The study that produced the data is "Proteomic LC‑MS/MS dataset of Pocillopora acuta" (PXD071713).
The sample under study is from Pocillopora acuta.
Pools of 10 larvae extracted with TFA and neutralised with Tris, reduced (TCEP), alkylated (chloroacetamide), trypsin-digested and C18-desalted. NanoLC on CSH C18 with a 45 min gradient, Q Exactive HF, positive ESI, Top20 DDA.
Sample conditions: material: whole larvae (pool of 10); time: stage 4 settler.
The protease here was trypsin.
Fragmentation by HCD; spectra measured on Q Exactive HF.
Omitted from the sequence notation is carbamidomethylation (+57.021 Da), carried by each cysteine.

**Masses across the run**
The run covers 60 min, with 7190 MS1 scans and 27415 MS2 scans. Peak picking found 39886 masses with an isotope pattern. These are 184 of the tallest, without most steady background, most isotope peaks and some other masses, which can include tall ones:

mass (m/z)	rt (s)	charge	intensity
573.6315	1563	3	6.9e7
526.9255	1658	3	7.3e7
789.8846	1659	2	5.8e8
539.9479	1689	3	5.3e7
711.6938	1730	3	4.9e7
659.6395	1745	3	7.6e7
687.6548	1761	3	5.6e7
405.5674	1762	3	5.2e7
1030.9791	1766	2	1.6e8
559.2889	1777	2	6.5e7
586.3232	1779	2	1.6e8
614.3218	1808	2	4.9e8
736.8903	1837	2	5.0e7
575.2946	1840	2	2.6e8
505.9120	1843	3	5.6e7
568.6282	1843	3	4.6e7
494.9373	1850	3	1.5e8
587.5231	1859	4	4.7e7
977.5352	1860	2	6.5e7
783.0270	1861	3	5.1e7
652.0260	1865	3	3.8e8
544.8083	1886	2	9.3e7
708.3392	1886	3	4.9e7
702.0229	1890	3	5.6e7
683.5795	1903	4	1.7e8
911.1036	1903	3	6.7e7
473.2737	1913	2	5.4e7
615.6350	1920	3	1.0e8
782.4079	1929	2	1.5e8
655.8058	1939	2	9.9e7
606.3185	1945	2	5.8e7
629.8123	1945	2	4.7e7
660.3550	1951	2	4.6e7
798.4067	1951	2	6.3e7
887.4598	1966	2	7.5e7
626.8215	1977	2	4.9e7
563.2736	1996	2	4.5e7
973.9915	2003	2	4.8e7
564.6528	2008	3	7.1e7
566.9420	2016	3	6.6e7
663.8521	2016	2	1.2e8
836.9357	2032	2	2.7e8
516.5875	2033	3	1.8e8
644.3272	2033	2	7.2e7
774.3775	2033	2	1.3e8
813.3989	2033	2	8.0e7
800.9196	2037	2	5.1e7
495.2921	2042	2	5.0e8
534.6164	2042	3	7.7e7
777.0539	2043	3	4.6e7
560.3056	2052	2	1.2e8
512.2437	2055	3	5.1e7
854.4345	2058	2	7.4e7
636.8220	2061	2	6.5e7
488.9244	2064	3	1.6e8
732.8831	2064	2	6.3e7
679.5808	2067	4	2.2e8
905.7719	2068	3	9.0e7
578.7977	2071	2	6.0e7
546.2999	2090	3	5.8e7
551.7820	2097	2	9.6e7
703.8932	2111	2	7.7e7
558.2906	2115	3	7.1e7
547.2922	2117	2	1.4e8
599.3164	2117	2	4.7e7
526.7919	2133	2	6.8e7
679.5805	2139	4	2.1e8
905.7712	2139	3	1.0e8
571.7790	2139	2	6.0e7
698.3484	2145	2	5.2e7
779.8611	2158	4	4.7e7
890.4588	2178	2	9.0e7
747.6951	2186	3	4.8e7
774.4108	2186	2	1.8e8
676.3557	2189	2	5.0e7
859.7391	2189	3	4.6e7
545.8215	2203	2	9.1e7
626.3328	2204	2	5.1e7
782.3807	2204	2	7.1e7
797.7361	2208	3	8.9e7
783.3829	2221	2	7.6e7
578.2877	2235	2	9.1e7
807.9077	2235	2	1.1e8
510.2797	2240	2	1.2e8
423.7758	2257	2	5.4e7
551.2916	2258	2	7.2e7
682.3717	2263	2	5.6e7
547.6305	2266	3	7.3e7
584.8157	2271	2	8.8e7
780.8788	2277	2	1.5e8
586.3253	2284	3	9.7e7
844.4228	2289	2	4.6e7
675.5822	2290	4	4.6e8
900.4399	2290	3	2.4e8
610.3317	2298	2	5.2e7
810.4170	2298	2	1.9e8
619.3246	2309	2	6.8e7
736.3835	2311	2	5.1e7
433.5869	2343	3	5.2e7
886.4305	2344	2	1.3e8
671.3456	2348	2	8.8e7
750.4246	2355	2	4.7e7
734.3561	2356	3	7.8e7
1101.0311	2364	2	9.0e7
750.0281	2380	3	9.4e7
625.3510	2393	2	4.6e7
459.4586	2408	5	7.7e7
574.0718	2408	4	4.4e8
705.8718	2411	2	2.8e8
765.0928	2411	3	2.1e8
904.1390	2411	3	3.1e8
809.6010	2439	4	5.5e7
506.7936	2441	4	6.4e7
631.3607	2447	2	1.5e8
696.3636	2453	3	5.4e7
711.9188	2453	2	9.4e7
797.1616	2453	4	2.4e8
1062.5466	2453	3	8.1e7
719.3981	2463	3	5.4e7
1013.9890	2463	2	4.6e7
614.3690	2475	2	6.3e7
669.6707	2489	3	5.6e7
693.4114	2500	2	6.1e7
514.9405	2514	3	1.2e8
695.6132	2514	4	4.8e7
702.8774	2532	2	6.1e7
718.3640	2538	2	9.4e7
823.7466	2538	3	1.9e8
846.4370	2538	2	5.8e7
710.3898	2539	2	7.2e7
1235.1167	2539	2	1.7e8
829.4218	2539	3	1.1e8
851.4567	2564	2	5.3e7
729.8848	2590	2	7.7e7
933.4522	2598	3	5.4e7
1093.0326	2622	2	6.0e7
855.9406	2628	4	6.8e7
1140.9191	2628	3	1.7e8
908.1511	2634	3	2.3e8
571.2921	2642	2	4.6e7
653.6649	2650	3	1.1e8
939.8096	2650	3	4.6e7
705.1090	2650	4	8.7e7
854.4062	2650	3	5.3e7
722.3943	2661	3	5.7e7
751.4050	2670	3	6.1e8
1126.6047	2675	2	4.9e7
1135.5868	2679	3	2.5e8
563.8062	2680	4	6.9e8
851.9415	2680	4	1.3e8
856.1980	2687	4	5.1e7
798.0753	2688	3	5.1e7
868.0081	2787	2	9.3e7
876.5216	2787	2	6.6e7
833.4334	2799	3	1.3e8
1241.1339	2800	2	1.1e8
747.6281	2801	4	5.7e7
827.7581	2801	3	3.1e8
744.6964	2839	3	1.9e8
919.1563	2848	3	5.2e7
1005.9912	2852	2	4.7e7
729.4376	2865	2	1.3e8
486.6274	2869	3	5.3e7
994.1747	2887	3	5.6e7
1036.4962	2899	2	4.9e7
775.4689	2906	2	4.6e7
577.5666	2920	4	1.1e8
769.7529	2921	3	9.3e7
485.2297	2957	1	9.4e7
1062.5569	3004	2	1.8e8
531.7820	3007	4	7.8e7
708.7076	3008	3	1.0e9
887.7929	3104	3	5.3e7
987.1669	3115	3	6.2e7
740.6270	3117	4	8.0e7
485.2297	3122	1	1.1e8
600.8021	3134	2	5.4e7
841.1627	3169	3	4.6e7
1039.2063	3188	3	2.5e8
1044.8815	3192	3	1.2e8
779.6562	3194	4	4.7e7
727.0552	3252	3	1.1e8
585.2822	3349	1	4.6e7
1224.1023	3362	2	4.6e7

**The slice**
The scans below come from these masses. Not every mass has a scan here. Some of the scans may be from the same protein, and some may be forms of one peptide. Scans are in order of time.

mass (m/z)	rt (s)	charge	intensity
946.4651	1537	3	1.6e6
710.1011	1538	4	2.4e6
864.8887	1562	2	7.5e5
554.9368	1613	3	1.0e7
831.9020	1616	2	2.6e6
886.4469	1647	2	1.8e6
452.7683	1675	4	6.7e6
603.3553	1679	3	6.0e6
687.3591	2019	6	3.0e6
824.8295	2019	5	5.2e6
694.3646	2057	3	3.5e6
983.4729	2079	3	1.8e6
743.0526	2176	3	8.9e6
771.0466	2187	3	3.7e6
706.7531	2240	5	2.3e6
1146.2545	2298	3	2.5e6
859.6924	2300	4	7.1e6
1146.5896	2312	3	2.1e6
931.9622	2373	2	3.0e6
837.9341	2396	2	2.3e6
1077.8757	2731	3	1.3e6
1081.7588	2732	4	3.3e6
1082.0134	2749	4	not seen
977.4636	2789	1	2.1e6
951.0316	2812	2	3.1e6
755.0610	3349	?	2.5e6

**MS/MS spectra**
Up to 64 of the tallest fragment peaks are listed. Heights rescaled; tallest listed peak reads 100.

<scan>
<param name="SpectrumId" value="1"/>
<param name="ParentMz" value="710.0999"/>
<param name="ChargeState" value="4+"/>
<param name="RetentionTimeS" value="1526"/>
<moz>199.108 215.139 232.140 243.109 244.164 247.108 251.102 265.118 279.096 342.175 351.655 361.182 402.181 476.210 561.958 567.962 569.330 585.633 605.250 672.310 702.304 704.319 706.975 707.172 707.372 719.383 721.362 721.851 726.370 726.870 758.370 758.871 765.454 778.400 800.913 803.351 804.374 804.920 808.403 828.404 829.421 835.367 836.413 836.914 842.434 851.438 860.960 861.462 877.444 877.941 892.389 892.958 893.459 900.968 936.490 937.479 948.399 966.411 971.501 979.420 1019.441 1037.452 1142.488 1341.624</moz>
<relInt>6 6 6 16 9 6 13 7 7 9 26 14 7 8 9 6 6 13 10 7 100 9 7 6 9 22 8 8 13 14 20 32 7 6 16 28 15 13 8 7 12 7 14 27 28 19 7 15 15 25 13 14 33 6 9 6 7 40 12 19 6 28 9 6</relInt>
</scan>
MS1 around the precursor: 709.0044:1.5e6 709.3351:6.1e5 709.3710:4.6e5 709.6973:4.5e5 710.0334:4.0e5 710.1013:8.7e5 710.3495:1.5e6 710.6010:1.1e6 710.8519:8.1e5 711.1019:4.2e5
Peak assignments:
702.30: y6
966.41: y8
803.35: y7
1037.45: y9
842.43: b16-H2O²⁺
351.66: y6²⁺
719.38: b14²⁺
851.44: b16²⁺
800.91: b15²⁺
361.18: y3
605.25: y5
936.49: b18²⁺
476.21: y4
948.40: y8-H2O
402.18: y7²⁺
265.12: internal YT
765.45: b7
569.33: b5
1019.44: y9-H2O
900.97: b17²⁺
232.14: y2
215.14: b2
247.11: internal YT-H2O
199.11: internal TP
567.96: b16³⁺
Candidate: TLKPEPVSEKGDGVYTVAYTPEDEGR (prob. 99%)

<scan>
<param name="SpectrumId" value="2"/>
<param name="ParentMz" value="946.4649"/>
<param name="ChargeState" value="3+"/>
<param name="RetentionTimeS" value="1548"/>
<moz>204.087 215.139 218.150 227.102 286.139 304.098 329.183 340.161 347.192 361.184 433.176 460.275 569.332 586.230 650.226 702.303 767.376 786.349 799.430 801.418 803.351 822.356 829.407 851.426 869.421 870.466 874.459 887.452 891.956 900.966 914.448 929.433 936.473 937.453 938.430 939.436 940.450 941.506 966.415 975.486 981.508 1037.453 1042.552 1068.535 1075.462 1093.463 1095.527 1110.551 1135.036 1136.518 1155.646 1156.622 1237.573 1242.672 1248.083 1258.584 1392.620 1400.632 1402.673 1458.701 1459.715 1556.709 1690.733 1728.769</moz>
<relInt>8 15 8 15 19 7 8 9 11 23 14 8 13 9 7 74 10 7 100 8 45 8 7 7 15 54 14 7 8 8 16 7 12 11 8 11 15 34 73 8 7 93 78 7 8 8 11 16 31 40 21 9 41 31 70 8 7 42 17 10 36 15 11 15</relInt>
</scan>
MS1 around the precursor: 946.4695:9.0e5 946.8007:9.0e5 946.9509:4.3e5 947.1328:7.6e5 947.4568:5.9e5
The same neutral mass as scan 1, in a different charge state and at about the same time. Recurring here: that scan's b5, b16²⁺, b17²⁺, y3, y6, y7, y8 and y9.
Peak assignments:
1037.45: y9
702.30: y6
966.42: y8
1248.08: y23²⁺
803.35: y7
1400.63: y12
1237.57: y11
1136.52: y10
1135.04: y21²⁺
361.18: y3
215.14: b2
227.10: internal PE
1556.71: y14
940.45: prec-H2O³⁺
1728.77: y16
569.33: b5
891.96: b17-H2O²⁺
900.97: b17²⁺
1068.54: b20²⁺
851.43: b16²⁺
Candidate: TLKPEPVSEKGDGVYTVAYTPEDEGR (prob. 99%)

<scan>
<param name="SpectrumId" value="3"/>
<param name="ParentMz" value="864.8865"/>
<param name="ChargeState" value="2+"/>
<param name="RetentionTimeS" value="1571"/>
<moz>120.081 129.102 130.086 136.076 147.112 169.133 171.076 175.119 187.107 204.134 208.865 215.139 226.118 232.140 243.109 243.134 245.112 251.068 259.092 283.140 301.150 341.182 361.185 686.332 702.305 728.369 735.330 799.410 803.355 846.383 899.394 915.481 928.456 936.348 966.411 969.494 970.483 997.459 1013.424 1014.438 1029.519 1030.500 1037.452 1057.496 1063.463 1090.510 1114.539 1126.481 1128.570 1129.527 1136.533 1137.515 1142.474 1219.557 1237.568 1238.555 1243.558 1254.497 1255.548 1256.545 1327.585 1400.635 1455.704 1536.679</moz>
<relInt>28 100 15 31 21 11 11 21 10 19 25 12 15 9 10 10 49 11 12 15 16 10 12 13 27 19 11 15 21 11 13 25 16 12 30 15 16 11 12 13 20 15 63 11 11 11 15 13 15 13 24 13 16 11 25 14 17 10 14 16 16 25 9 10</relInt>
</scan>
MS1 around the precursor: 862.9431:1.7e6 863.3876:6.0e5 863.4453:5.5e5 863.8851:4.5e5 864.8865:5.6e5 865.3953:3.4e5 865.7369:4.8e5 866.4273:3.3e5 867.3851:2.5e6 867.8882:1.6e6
Against scan 1, the neutral mass is about 1108.61 Da lighter. The peaks in common include that scan's y2, y3, y6, y7, y8 and y9.
Peak assignments:
1037.45: y9
136.08: Imm-Y
966.41: y8
702.31: y6
1400.64: y12
1237.57: y11
1136.53: y10
803.36: y7
175.12: y1
361.19: y3
1219.56: y11-H2O
232.14: y2
Candidate: GDGVYTVAYTPEDEGR (prob. 99%)

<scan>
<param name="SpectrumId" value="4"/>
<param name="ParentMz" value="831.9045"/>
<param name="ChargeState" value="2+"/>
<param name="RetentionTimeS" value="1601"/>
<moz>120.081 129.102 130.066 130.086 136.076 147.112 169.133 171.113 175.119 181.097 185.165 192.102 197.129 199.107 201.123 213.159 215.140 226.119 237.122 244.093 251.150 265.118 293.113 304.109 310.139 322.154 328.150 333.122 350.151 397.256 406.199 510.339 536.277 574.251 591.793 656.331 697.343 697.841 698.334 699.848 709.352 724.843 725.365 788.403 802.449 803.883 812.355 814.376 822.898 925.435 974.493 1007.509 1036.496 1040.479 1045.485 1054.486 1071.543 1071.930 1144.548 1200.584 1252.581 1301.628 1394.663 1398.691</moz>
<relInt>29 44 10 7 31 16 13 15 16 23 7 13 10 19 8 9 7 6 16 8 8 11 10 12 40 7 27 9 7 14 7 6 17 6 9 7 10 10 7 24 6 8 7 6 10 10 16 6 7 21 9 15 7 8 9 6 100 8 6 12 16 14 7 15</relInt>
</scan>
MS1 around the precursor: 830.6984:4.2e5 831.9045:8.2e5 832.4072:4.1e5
Peak assignments:
1071.54: y9
129.10: y1-H2O
310.14: internal PTE-H2O
136.08: Imm-Y
328.15: internal PTE
699.85: y12²⁺
536.28: y9²⁺
237.12: a2
147.11: y1
1398.69: y12
1301.63: y11
397.26: y3
1200.58: y10
265.12: b2
802.45: y6
974.49: y8
591.79: y10-H2O²⁺
406.20: internal YEI
130.09: y1-NH3
822.90: prec-H2O²⁺
510.34: y4
574.25: b5-H2O
Candidate: YTPTEPGDYEIHIK (prob. 99%)

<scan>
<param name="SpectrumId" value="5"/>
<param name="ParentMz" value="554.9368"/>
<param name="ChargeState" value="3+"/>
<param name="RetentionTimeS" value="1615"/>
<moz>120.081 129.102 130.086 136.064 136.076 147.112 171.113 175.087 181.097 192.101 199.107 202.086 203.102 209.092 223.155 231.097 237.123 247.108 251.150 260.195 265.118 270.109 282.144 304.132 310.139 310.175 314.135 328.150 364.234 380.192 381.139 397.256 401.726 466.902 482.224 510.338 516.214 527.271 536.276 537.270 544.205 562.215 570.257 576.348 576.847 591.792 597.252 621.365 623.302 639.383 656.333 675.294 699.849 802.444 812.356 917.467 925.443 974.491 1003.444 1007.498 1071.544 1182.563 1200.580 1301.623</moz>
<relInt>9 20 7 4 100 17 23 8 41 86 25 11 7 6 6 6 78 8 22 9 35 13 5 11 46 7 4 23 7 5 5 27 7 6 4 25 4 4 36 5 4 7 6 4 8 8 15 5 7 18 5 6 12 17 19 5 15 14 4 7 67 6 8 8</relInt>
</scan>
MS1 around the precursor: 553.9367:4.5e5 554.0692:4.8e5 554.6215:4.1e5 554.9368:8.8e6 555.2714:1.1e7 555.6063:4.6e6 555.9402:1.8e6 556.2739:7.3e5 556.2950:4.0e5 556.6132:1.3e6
The same neutral mass as scan 4, at another charge and at about the same time. The peaks in common include scan 4's y4, y6, y8, y9, y9²⁺, y10, y11 and y12²⁺.
Peak assignments:
136.08: Imm-Y
237.12: a2
1071.54: y9
310.14: internal PTE-H2O
181.10: internal TP-H2O
536.28: y9²⁺
265.12: b2
397.26: y3
510.34: y4
199.11: internal TP
328.15: internal PTE
171.11: internal TP-CO
251.15: internal IH
129.10: y1-H2O
639.38: y5
147.11: y1
802.44: y6
597.25: internal PTEPGD
974.49: y8
270.11: internal PGD
699.85: y12²⁺
260.20: y2
247.11: b2-H2O
1200.58: y10
1301.62: y11
591.79: y10-H2O²⁺
401.73: y6²⁺
203.10: internal TE-CO
562.22: internal PGDYE
130.09: y1-NH3
364.23: internal IHI
223.16: internal IH-CO
466.90: y12³⁺
675.29: internal PGDYEI
231.10: internal TE
380.19: internal EIH
621.37: y5-H2O
917.47: y7
482.22: internal PTEPG
527.27: y9-H2O²⁺
Candidate: YTPTEPGDYEIHIK (prob. 99%)

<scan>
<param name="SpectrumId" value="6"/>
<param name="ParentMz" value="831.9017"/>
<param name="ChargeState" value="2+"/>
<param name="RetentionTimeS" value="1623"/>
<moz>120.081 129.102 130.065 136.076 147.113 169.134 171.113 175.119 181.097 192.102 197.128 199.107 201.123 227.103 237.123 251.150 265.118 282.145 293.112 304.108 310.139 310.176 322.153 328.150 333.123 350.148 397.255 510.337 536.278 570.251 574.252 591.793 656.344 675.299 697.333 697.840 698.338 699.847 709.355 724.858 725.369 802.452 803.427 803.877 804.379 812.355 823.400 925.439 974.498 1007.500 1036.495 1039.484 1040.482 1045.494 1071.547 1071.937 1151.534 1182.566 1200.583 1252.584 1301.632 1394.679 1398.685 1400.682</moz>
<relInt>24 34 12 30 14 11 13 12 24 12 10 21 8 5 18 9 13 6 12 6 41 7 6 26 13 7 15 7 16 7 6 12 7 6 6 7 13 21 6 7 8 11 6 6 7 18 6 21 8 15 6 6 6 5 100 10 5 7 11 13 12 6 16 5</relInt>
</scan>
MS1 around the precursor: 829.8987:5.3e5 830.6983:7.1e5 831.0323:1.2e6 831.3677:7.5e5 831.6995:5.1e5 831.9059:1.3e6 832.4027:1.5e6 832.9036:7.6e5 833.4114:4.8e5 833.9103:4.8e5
The same neutral mass as scan 5, at another charge and at about the same time. Shared peaks include scan 5's y4, y6, y8, y9, y9²⁺, y10, y11 and y12²⁺.
Peak assignments:
1071.55: y9
310.14: internal PTE-H2O
129.10: y1-H2O
136.08: Imm-Y
328.15: internal PTE
699.85: y12²⁺
237.12: a2
1398.69: y12
536.28: y9²⁺
397.26: y3
147.11: y1
265.12: b2
591.79: y10-H2O²⁺
1301.63: y11
1200.58: y10
802.45: y6
974.50: y8
510.34: y4
1182.57: y10-H2O
675.30: internal PGDYEI
823.40: prec-NH3²⁺
574.25: b5-H2O
Candidate: YTPTEPGDYEIHIK (prob. 99%)

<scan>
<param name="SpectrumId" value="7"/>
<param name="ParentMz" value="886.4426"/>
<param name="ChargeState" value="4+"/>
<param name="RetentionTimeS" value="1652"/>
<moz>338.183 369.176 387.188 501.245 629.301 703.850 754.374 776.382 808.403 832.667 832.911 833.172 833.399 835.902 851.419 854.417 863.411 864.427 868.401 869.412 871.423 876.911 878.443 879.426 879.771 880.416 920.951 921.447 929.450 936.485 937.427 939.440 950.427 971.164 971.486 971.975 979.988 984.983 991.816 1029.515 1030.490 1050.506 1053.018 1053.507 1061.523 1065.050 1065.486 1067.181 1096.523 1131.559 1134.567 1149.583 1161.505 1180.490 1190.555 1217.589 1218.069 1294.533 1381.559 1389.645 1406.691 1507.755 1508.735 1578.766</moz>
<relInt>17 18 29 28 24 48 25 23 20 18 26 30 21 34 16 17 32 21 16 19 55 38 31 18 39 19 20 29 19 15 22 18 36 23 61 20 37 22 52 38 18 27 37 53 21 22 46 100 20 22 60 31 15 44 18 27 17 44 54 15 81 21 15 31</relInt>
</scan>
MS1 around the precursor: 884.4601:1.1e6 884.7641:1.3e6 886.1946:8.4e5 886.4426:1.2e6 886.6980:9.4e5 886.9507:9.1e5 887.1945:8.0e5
Peak assignments:
1067.18: y29³⁺
1406.69: y12
971.49: y17²⁺
871.42: y15²⁺
991.82: y27³⁺
703.85: y12²⁺
1053.02: y18²⁺
835.90: y14²⁺
921.45: y16²⁺ isotope
832.91: y30⁴⁺ isotope
754.37: y13²⁺
1061.52: b29³⁺
1507.76: y13
920.95: y16²⁺
869.41: b24³⁺
832.67: y30⁴⁺
854.42: y23³⁺
1389.65: y12-NH3
936.49: b18²⁺
Candidate: TLKPEPVSEKGDGVYTVAYTPEDEGRYTVNVK isolated at M+1 (prob. 90%)

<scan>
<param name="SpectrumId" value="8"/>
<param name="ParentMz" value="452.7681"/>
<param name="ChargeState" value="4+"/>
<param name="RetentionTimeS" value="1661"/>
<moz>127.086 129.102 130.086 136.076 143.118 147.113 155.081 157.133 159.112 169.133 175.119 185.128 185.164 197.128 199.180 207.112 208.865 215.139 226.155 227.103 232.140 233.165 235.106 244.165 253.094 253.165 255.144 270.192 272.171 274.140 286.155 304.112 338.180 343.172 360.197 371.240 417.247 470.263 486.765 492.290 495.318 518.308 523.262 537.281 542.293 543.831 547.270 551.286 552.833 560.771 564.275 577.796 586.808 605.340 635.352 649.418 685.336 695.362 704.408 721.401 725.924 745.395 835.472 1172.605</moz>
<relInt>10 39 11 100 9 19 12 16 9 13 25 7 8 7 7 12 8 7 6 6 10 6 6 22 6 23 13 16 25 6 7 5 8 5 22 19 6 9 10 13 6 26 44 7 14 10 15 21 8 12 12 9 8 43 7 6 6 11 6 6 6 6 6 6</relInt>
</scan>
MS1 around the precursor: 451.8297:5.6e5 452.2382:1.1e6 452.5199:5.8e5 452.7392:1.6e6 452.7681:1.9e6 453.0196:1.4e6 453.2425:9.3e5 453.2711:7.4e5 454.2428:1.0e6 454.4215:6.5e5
Peak assignments:
605.34: y5
518.31: y4
272.17: y2
175.12: y1
253.17: b2-NH3
371.24: y3
270.19: b2
255.14: y2-NH3
127.09: b2-NH3²⁺
552.83: b11²⁺
649.42: b6
704.41: y6
274.14: internal SVS
Candidate: LRPGPKPGTISVSFVPR (prob. 99%)

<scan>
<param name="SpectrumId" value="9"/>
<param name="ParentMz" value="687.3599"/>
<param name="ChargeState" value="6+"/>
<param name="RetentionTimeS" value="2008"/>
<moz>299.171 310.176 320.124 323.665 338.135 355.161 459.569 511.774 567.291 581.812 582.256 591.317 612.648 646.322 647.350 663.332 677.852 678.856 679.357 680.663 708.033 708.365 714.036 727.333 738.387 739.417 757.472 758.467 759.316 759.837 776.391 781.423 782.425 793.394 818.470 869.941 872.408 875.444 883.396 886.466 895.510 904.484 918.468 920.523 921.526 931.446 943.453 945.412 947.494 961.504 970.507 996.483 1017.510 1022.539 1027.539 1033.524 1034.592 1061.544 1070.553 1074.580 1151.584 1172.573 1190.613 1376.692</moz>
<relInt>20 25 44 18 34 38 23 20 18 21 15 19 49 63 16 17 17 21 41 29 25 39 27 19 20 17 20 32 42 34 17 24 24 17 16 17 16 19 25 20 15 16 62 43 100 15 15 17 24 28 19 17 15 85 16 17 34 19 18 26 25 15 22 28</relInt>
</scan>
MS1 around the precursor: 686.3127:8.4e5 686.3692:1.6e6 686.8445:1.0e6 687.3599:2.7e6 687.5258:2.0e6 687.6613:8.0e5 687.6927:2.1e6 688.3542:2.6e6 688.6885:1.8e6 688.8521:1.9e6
Peak assignments:
1022.54: y9
355.16: internal PQE
1376.69: y12
961.50: b17-H2O²⁺
1151.58: y10
947.49: b26³⁺
459.57: y12³⁺
511.77: y9²⁺
738.39: y13²⁺
970.51: b17²⁺
567.29: y10-H2O²⁺
739.42: y6
1033.52: y19²⁺
904.48: b16-NH3²⁺
1027.54: b18²⁺
647.35: b17³⁺
943.45: b8
Candidate: RPN[Deamidated]STKEEPLKLEITSDNSLGVSFVPQEPGEHQISVR (prob. 45%) / RPNSTKEEPLKLEITSDNSLGVSFVPQEPGEHQISVR isolated at M+1 (prob. 40%)

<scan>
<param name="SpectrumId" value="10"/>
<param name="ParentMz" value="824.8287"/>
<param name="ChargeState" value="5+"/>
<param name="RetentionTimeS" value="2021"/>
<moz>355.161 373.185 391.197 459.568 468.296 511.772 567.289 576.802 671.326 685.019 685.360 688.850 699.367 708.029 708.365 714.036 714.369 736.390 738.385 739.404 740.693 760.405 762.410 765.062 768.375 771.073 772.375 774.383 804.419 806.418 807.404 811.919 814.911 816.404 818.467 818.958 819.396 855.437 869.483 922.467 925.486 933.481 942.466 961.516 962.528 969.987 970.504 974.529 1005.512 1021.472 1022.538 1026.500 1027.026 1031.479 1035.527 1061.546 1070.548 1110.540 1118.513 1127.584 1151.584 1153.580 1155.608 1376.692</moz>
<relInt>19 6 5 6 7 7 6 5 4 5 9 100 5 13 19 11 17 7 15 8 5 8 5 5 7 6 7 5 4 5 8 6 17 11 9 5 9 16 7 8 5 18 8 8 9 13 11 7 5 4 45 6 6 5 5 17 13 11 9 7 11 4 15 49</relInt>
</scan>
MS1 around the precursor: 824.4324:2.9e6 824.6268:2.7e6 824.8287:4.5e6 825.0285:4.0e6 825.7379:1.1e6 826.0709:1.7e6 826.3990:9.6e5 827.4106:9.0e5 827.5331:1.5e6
Peak assignments:
688.85: y12²⁺
1376.69: y12
1022.54: y9
355.16: internal PQE
933.48: y17²⁺
1061.55: b19-H2O²⁺
714.37: b19³⁺ isotope
855.44: y15²⁺
1155.61: b21²⁺
738.39: y13²⁺
1070.55: b19²⁺
1151.58: y10
714.04: b19³⁺
942.47: b8
511.77: y9²⁺
811.92: y14²⁺
459.57: y12³⁺
567.29: y10-H2O²⁺
1027.03: b18²⁺
685.02: b18³⁺
391.20: internal GVSF
1005.51: y9-NH3
576.80: b10²⁺
925.49: y8
Candidate: RPNSTKEEPLKLEITSDNSLGVSFVPQEPGEHQISVR isolated at M+2 (prob. 75%) / RPN[Deamidated]STKEEPLKLEITSDNSLGVSFVPQEPGEHQISVR isolated at M+1 (prob. 15%)

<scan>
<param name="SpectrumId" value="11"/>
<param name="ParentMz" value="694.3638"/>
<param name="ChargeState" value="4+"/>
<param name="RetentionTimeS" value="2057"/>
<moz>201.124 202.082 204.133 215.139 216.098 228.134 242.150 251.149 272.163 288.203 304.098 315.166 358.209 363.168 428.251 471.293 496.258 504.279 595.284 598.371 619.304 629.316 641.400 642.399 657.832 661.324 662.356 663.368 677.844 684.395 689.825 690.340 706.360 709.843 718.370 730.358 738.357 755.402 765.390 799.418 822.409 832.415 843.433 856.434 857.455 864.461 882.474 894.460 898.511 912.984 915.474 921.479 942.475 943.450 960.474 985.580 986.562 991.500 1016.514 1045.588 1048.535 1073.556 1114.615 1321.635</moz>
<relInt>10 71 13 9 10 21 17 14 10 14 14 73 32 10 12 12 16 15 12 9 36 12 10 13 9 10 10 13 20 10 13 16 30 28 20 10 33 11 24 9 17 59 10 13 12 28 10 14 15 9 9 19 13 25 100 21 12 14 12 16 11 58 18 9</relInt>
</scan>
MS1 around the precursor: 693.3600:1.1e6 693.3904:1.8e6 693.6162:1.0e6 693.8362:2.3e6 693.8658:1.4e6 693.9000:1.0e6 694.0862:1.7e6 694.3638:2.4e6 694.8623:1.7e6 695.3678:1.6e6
Peak assignments:
864.46: b9-H2O
228.13: b2
496.26: y9²⁺
894.46: y8
991.50: y9
663.37: b13²⁺
204.13: y2
1048.54: y10
882.47: b9
Candidate: VQVKPSGDASKVEIDGLGPDDTFLVGK isolated at M+3 (prob. 90%)

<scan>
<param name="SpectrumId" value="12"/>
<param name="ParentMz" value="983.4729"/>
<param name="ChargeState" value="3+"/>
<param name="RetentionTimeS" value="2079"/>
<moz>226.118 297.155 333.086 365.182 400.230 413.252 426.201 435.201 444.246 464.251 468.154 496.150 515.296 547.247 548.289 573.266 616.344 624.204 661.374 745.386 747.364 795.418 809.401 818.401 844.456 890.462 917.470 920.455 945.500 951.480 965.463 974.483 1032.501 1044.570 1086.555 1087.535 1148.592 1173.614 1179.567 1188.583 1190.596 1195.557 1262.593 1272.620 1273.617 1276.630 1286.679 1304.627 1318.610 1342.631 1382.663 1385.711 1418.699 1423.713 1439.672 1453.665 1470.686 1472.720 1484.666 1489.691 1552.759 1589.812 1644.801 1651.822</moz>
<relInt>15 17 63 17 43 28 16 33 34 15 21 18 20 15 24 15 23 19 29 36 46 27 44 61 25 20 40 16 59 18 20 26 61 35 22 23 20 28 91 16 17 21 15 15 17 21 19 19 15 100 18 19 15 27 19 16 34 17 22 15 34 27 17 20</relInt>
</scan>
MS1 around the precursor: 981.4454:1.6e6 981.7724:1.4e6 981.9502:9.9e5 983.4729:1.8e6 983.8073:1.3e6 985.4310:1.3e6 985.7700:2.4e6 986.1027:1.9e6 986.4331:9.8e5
Peak assignments:
1179.57: y22-H2O²⁺
945.50: y8
400.23: y3-H2O
745.39: y6
1044.57: y9
1173.61: y10
844.46: y7
616.34: y5
515.30: y4
1286.68: y11
297.16: b3
1644.80: y15
1188.58: y22²⁺
426.20: b4
464.25: y8-H2O²⁺
573.27: b5
Candidate: APQEFTIDTTEAGDADLEVTVETPDRK (prob. 90%)

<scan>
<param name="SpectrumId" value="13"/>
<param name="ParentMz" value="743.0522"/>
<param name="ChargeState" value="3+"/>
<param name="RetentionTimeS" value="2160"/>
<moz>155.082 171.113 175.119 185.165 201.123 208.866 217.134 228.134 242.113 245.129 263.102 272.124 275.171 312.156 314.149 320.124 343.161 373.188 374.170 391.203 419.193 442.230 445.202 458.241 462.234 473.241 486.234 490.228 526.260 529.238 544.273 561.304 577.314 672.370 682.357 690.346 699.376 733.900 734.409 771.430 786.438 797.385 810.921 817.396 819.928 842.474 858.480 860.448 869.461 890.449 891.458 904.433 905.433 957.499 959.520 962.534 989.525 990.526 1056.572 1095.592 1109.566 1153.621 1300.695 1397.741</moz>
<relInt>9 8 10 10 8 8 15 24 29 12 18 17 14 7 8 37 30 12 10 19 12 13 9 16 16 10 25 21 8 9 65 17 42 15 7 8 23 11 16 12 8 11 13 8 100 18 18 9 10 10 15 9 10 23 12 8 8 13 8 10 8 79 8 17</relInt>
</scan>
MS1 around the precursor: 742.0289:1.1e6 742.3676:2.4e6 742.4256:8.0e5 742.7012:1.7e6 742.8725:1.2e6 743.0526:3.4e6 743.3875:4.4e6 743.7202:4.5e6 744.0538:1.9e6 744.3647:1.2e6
Peak assignments:
819.93: y17²⁺
1153.62: y12
544.27: y6
577.31: y12²⁺
320.12: b3
343.16: internal DGVA
242.11: internal PGS
486.23: internal PGSPF
228.13: internal GVA
699.38: y14²⁺
957.50: y10
490.23: b5
263.10: b2
842.47: y9
1397.74: y14
272.12: internal DGV
462.23: a5
217.13: internal PF-CO
672.37: y7
275.17: y3
810.92: y17-H2O²⁺
245.13: internal PF
419.19: b4
869.46: y18²⁺
155.08: internal PG
171.11: internal VA
1056.57: y11
526.26: y6-H2O
1300.70: y13
312.16: internal PVD
Candidate: FDGVAVPGSPFPVDVAKPGDAGK (prob. 99%)

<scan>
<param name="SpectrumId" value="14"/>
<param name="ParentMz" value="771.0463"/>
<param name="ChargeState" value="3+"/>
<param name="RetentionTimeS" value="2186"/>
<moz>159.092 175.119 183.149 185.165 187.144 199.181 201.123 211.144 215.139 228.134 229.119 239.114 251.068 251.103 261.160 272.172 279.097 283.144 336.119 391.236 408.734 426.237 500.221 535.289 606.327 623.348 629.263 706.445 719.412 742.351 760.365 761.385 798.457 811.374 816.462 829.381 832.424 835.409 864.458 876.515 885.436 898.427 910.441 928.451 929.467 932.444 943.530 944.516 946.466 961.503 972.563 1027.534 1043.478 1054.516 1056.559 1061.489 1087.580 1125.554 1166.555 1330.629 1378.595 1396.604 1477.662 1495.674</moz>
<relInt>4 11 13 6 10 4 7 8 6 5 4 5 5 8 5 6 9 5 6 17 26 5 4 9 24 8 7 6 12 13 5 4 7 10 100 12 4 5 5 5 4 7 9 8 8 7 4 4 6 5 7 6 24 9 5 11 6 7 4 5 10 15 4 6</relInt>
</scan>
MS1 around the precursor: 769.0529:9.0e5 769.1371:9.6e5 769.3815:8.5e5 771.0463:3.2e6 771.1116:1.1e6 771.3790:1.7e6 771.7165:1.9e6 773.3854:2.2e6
Peak assignments:
816.46: y8
408.73: y8²⁺
1043.48: b10-H2O
606.33: y6
391.24: y3
1396.60: b13
183.15: internal PL-CO
742.35: b7-H2O
829.38: b8-H2O
719.41: y7
1061.49: b10
1378.60: b13-H2O
535.29: y5
279.10: internal DY
928.45: b9-H2O
211.14: internal PL
251.10: internal DY-CO
201.12: internal LS
629.26: b6-H2O
798.46: y8-H2O
972.56: y10
946.47: b9
1495.67: b14
336.12: internal YDG
1087.58: y11
426.24: internal PLAGS
760.37: b7
1477.66: b14-H2O
500.22: b5-H2O
Candidate: EPGPHELSVDYDGVPLAGSPFK (prob. 99%)

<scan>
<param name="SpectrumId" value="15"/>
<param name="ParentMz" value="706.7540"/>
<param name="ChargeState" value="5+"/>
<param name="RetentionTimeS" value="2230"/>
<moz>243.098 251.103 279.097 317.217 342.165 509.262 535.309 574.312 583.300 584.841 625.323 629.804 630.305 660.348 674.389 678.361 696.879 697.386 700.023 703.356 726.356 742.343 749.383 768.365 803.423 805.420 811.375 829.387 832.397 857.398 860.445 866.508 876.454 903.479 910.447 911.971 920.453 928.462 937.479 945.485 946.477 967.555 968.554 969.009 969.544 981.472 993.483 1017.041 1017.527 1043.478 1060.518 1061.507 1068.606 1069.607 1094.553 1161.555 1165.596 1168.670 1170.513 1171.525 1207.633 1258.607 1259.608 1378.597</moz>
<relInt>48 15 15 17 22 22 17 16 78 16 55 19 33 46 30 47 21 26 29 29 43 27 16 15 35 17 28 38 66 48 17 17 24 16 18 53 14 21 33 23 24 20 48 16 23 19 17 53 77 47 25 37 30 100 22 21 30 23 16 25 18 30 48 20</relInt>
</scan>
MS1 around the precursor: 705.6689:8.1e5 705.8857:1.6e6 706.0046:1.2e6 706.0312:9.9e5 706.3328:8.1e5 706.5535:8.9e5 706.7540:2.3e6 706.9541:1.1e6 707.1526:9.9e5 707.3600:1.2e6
Peak assignments:
911.97: y18²⁺
1017.04: y20²⁺
1043.48: b10-H2O
678.36: y20³⁺
829.39: b8-H2O
1061.51: b10
803.42: y8
674.39: y7
742.34: b7-H2O
876.45: y17²⁺
946.48: b9
928.46: b9-H2O
1378.60: b13-H2O
Candidate: EPGPHELSVDYDGVPLAGSPFKFDAVEGGADKVK isolated at M+2 (prob. 60%) / none of these (prob. 40%)

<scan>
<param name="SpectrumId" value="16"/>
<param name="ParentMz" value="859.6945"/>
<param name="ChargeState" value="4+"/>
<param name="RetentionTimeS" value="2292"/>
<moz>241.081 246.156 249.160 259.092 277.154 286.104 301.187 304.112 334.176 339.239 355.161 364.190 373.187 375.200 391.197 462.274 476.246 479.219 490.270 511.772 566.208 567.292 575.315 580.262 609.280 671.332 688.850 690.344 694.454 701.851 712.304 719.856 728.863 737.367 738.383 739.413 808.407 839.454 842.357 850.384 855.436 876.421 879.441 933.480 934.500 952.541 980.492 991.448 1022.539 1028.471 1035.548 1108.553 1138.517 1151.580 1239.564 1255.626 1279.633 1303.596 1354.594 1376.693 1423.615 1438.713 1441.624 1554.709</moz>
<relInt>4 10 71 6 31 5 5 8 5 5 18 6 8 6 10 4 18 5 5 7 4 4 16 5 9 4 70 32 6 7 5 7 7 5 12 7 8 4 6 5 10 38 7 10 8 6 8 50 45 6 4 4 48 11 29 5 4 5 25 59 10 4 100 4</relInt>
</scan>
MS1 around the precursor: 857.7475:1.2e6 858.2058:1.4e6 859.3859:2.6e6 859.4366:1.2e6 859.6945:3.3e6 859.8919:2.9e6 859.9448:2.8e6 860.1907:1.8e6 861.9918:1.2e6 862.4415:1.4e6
Peak assignments:
688.85: y12²⁺
1376.69: y12
1022.54: y9
355.16: internal PQE
738.38: y13²⁺
1151.58: y10
855.44: y15²⁺
391.20: internal GVSF
933.48: y17²⁺
304.11: internal TSD
980.49: b18²⁺
728.86: b13²⁺
739.41: y6
719.86: b13-H2O²⁺
511.77: y9²⁺
694.45: internal PLKLEI
259.09: b2
952.54: b8
286.10: internal TSD-H2O
1255.63: b11
334.18: internal VSF
339.24: internal PLK
567.29: y10-H2O²⁺
1438.71: b13-H2O
1279.63: y11
839.45: b7
241.08: b2-H2O
Candidate: EEPLKLEITSDNSLGVSFVPQEPGEHQISVR isolated at M+1 (prob. 90%)

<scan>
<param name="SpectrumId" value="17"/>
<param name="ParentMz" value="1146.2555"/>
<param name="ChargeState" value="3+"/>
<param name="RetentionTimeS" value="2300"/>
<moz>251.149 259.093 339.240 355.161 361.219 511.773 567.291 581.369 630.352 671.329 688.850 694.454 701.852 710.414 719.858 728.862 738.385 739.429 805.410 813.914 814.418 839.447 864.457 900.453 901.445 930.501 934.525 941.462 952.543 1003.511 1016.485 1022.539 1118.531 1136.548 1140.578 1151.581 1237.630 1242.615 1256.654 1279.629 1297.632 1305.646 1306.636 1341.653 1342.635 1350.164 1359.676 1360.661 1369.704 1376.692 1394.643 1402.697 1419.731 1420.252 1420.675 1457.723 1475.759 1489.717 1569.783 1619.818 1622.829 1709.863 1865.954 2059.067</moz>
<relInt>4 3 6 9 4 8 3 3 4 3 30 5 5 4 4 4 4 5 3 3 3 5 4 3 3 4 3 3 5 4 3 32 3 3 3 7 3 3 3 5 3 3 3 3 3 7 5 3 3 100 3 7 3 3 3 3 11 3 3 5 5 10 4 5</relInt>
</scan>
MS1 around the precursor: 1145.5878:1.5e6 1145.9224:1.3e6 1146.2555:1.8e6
Peak assignments:
1376.69: y12
1022.54: y9
688.85: y12²⁺
1475.76: y13
1709.86: y15
355.16: internal PQE
511.77: y9²⁺
1151.58: y10
339.24: internal PLK
1622.83: y14
739.43: y6
694.45: internal PLKLEI
1279.63: y11
1359.68: y12-NH3
2059.07: b19
839.45: b7
952.54: b8
361.22: y3
728.86: b13²⁺
719.86: b13-H2O²⁺
738.39: y13²⁺
710.41: b6
1865.95: y17
814.42: b15²⁺ isotope
1237.63: b11-H2O
1419.73: y26²⁺
934.53: b8-H2O
581.37: internal PLKLE
259.09: b2
805.41: b15-NH3²⁺
813.91: b15²⁺
567.29: y10-H2O²⁺
1569.78: b14
Candidate: EEPLKLEITSDNSLGVSFVPQEPGEHQISVR isolated at M+2 (prob. 99%)

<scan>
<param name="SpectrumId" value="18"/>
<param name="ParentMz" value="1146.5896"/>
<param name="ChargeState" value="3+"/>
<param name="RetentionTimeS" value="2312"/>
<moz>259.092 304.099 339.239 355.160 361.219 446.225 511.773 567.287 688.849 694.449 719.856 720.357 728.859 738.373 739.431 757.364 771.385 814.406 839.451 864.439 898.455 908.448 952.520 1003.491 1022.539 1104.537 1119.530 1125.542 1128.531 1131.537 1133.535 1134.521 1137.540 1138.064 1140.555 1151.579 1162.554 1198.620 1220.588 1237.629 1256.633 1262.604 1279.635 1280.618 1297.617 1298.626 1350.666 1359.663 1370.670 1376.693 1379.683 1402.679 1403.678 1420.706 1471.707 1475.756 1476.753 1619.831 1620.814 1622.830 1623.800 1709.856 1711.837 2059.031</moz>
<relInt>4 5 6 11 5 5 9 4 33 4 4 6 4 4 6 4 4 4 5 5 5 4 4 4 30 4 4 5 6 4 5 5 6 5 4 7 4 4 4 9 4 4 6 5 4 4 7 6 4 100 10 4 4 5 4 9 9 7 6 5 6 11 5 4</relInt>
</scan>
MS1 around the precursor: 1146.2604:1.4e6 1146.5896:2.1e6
Peak assignments:
1376.69: y12
688.85: y12²⁺
1022.54: y9
1709.86: y15
355.16: internal PQE
1476.75: y13 isotope
1237.63: b11-H2O
1475.76: y13
511.77: y9²⁺
1151.58: y10
339.24: internal PLK
1359.66: y12-NH3
1279.64: y11
720.36: b13-NH3²⁺
1622.83: y14
839.45: b7
361.22: y3
898.46: b17-NH3²⁺
694.45: internal PLKLEI
719.86: b13-H2O²⁺
728.86: b13²⁺
908.45: y8-NH3
567.29: y10-H2O²⁺
1262.60: y11-NH3
259.09: b2
Candidate: EEPLKLEITSDNSLGVSFVPQEPGEHQISVR isolated at M+3 (prob. 65%) / EEPLKLEITSDN[Deamidated]SLGVSFVPQEPGEHQISVR isolated at M+2 (prob. 20%)

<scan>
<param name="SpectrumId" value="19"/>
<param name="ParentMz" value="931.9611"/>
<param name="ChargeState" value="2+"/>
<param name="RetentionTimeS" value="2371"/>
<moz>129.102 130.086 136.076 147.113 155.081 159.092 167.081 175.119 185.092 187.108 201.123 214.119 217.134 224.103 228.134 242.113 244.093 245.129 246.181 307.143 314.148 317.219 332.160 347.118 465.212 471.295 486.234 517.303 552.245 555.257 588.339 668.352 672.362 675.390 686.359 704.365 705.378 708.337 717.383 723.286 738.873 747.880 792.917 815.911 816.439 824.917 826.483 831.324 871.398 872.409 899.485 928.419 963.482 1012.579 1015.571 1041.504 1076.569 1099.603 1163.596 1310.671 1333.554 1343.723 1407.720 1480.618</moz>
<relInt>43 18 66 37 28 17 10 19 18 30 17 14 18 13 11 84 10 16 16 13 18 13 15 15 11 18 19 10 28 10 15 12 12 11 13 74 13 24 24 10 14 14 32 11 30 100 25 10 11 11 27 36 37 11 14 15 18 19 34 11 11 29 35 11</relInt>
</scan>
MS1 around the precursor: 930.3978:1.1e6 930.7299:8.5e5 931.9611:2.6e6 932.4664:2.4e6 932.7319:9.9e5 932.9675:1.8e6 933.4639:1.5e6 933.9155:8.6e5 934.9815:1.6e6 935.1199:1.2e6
Peak assignments:
824.92: y16²⁺
242.11: internal PGS
704.37: y13²⁺
129.10: y1-H2O
147.11: y1
963.48: y9
1407.72: y13
1163.60: y11
792.92: y16-CH4SO²⁺
816.44: y8
187.11: a2
1343.72: y13-CH4SO
899.49: y9-CH4SO
717.38: y7
486.23: internal PGSPF
1099.60: y11-CH4SO
314.15: internal SPF-H2O
1076.57: y10
130.09: y1-NH3
246.18: y2
332.16: internal SPF
588.34: y6
738.87: y14-H2O²⁺
747.88: y14²⁺
317.22: y3
224.10: internal PGS-H2O
672.36: y13-CH4SO²⁺
1310.67: y12
815.91: y16-H2O²⁺
517.30: y5
Candidate: DVPGSPFSIM[Oxidation]VEAAEAVK (prob. 99%)

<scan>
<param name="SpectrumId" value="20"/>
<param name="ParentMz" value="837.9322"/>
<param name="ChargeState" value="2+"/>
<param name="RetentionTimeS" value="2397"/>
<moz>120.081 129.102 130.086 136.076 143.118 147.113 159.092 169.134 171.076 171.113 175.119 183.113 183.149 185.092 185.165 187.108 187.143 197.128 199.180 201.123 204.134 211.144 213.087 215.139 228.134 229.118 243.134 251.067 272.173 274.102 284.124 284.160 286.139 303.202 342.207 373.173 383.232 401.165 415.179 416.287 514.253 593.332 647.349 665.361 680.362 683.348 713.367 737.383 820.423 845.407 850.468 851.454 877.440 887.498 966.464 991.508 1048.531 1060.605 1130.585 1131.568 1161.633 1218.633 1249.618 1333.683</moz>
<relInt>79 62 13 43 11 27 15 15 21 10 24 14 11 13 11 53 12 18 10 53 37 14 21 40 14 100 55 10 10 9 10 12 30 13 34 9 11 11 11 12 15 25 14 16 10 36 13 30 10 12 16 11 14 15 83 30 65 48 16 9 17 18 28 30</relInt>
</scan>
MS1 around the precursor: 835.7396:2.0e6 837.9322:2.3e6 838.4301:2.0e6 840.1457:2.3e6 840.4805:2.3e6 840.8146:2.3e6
Peak assignments:
229.12: b2
120.08: Imm-F
1048.53: y10
129.10: y1-H2O
201.12: a2
187.11: y2-NH3
204.13: y2
991.51: y9
286.14: internal IDG
147.11: y1
1218.63: y12
514.25: b5
228.13: internal GLG
303.20: y3
130.09: y1-NH3
416.29: y4
415.18: internal EIDG
Candidate: VEIDGLGPDDTFLVGK (prob. 99%)

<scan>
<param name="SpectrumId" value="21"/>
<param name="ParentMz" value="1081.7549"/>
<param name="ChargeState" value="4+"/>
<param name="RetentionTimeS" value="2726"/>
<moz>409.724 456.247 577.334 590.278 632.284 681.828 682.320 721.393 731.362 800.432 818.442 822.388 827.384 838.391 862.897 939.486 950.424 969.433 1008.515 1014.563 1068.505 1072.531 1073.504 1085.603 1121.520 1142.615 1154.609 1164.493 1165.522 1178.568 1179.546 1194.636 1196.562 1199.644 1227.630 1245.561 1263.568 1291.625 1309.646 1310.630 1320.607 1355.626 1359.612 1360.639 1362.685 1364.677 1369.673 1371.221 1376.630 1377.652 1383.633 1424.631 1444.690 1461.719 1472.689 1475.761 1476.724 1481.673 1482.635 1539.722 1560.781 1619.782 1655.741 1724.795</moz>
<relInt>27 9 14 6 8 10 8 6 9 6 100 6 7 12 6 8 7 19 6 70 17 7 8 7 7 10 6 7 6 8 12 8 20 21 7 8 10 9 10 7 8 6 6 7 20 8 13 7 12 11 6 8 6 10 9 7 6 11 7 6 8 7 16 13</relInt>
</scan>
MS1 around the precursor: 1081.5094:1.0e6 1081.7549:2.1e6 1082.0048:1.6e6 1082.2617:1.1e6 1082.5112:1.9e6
Peak assignments:
818.44: y8
1014.56: y10
409.72: y8²⁺
1199.64: y13
1362.69: y14
1655.74: b30²⁺
577.33: y5
1369.67: y26²⁺
1481.67: b26²⁺
1142.62: y12
950.42: b25³⁺
1085.60: y11
1475.76: y15
1360.64: y38³⁺
721.39: y7
800.43: y8-H2O
Candidate: MLDN[Deamidated]GDGTFDCLFVPEDEGRHDVEVLYGGAPVPGSPFSVK (prob. 55%) / MLDNGDGTFDCLFVPEDEGRHDVEVLYGGAPVPGSPFSVK isolated at M+1 (prob. 35%)

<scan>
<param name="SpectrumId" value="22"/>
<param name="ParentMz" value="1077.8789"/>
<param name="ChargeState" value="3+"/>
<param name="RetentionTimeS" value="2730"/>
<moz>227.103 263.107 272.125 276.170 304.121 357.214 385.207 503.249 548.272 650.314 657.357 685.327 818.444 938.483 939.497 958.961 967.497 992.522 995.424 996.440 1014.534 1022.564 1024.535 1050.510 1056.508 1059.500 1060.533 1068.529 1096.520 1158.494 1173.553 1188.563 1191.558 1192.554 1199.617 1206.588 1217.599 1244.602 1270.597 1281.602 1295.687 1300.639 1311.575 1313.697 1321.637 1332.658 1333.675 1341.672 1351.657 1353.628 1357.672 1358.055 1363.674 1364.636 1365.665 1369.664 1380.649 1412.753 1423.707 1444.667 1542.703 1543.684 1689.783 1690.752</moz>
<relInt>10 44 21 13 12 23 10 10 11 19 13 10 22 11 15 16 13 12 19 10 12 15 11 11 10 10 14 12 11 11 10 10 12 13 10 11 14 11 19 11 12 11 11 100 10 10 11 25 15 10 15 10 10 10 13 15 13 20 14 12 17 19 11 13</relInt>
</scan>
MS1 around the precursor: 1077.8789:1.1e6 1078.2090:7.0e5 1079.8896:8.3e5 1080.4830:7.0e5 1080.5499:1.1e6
Peak assignments:
1313.70: y12
1341.67: y24²⁺
357.21: a4
272.13: b3
1412.75: y13
1542.70: b14
958.96: b17²⁺
657.36: y12²⁺
1295.69: y12-H2O
1206.59: y21-NH3²⁺
1689.78: b15
548.27: b5
938.48: b9
1332.66: y24-H2O²⁺
385.21: b4
1199.62: y11-NH3
Candidate: VGDIYPVGHTCDLDFKVPEDINDLVGTLK isolated at M+2 (prob. 90%)

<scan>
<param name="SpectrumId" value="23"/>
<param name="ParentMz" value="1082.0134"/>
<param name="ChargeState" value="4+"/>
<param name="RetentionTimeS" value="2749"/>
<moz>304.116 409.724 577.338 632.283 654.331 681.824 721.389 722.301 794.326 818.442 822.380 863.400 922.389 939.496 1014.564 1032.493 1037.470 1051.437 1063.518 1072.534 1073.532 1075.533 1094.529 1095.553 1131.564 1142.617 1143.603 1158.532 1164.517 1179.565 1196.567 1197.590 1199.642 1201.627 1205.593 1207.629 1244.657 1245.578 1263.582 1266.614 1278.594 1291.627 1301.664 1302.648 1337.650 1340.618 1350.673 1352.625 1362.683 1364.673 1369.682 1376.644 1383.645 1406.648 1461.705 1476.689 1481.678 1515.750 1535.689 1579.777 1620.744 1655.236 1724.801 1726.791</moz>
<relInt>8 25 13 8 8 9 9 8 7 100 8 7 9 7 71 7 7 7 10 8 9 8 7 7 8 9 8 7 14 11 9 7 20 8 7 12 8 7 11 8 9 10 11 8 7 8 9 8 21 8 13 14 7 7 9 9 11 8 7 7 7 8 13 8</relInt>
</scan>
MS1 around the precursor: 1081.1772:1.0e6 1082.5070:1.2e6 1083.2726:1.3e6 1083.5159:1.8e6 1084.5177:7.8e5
Peak assignments:
818.44: y8
1014.56: y10
409.72: y8²⁺
1362.68: y14
1199.64: y13
1369.68: y26²⁺
577.34: y5
1142.62: y12
721.39: y7
1655.24: b30²⁺
Candidate: MLDNGDGTFDCLFVPEDEGRHDVEVLYGGAPVPGSPFSVK isolated at M+2 (prob. 55%) / MLDN[Deamidated]GDGTFDCLFVPEDEGRHDVEVLYGGAPVPGSPFSVK isolated at M+1 (prob. 5%) / none of these (prob. 40%)

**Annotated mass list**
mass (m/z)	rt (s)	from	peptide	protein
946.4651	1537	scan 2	TLKPEPVSEKGDGVYTVAYTPEDEGR	Calponin-homology (CH) domain-containing protein (A0AAU9WHX4)
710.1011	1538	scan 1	TLKPEPVSEKGDGVYTVAYTPEDEGR	Calponin-homology (CH) domain-containing protein (A0AAU9WHX4)
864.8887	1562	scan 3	GDGVYTVAYTPEDEGR	Calponin-homology (CH) domain-containing protein (A0AAU9WHX4)
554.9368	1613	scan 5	YTPTEPGDYEIHIK	Calponin-homology (CH) domain-containing protein (A0AAU9WHX4)
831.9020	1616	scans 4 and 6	YTPTEPGDYEIHIK	Calponin-homology (CH) domain-containing protein (A0AAU9WHX4)
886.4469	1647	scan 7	TLKPEPVSEKGDGVYTVAYTPEDEGRYTVNVK isolated at M+1	Calponin-homology (CH) domain-containing protein (A0AAU9WHX4)
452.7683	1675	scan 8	LRPGPKPGTISVSFVPR	Calponin-homology (CH) domain-containing protein (A0AAU9WHX4)
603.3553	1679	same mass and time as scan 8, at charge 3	LRPGPKPGTISVSFVPR	Calponin-homology (CH) domain-containing protein (A0AAU9WHX4)
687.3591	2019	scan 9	RPN[Deamidated]STKEEPLKLEITSDNSLGVSFVPQEPGEHQISVR (uncertain)	Calponin-homology (CH) domain-containing protein (A0AAU9WHX4)
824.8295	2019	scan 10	RPNSTKEEPLKLEITSDNSLGVSFVPQEPGEHQISVR isolated at M+2 (uncertain)	Calponin-homology (CH) domain-containing protein (A0AAU9WHX4)
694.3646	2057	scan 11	VQVKPSGDASKVEIDGLGPDDTFLVGK isolated at M+3	Calponin-homology (CH) domain-containing protein (A0AAU9WHX4)
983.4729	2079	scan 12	APQEFTIDTTEAGDADLEVTVETPDRK	Calponin-homology (CH) domain-containing protein (A0AAU9WHX4)
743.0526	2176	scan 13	FDGVAVPGSPFPVDVAKPGDAGK	Calponin-homology (CH) domain-containing protein (A0AAU9WHX4)
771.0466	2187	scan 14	EPGPHELSVDYDGVPLAGSPFK	Calponin-homology (CH) domain-containing protein (A0AAU9WHX4)
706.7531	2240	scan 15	EPGPHELSVDYDGVPLAGSPFKFDAVEGGADKVK isolated at M+2 (uncertain)	Calponin-homology (CH) domain-containing protein (A0AAU9WHX4), if the peptide is right
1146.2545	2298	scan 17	EEPLKLEITSDNSLGVSFVPQEPGEHQISVR isolated at M+2	Calponin-homology (CH) domain-containing protein (A0AAU9WHX4)
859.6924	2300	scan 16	EEPLKLEITSDNSLGVSFVPQEPGEHQISVR isolated at M+1	Calponin-homology (CH) domain-containing protein (A0AAU9WHX4)
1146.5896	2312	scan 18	EEPLKLEITSDNSLGVSFVPQEPGEHQISVR isolated at M+3 (uncertain)	Calponin-homology (CH) domain-containing protein (A0AAU9WHX4)
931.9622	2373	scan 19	DVPGSPFSIM[Oxidation]VEAAEAVK	Calponin-homology (CH) domain-containing protein (A0AAU9WHX4)
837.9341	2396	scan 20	VEIDGLGPDDTFLVGK	Calponin-homology (CH) domain-containing protein (A0AAU9WHX4)
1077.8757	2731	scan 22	VGDIYPVGHTCDLDFKVPEDINDLVGTLK isolated at M+2	Calponin-homology (CH) domain-containing protein (A0AAU9WHX4)
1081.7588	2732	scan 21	MLDN[Deamidated]GDGTFDCLFVPEDEGRHDVEVLYGGAPVPGSPFSVK (uncertain)	Calponin-homology (CH) domain-containing protein (A0AAU9WHX4)
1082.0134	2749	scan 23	MLDNGDGTFDCLFVPEDEGRHDVEVLYGGAPVPGSPFSVK isolated at M+2 (uncertain)	Calponin-homology (CH) domain-containing protein (A0AAU9WHX4), if the peptide is right
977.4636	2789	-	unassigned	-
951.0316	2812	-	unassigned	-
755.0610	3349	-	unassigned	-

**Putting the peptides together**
- Scans 1, 2, 3, 4, 5, 6, 7, 8, 9, 10, 11, 12, 13, 14, 16, 17, 18, 19, 20, 21 and 22: 15 peptides of Calponin-homology (CH) domain-containing protein (PMEA_00004799, A0AAU9WHX4, Pocillopora meandrina). These scans cover residues 1191-1213, 1365-1378, 1419-1477, 1586-1612, 1644-1683, 1759-1780, 1977-2005, 2017-2033, 2281-2317 and 2327-2344 of its 3118 residues. Scans 15 and 23 may belong here too.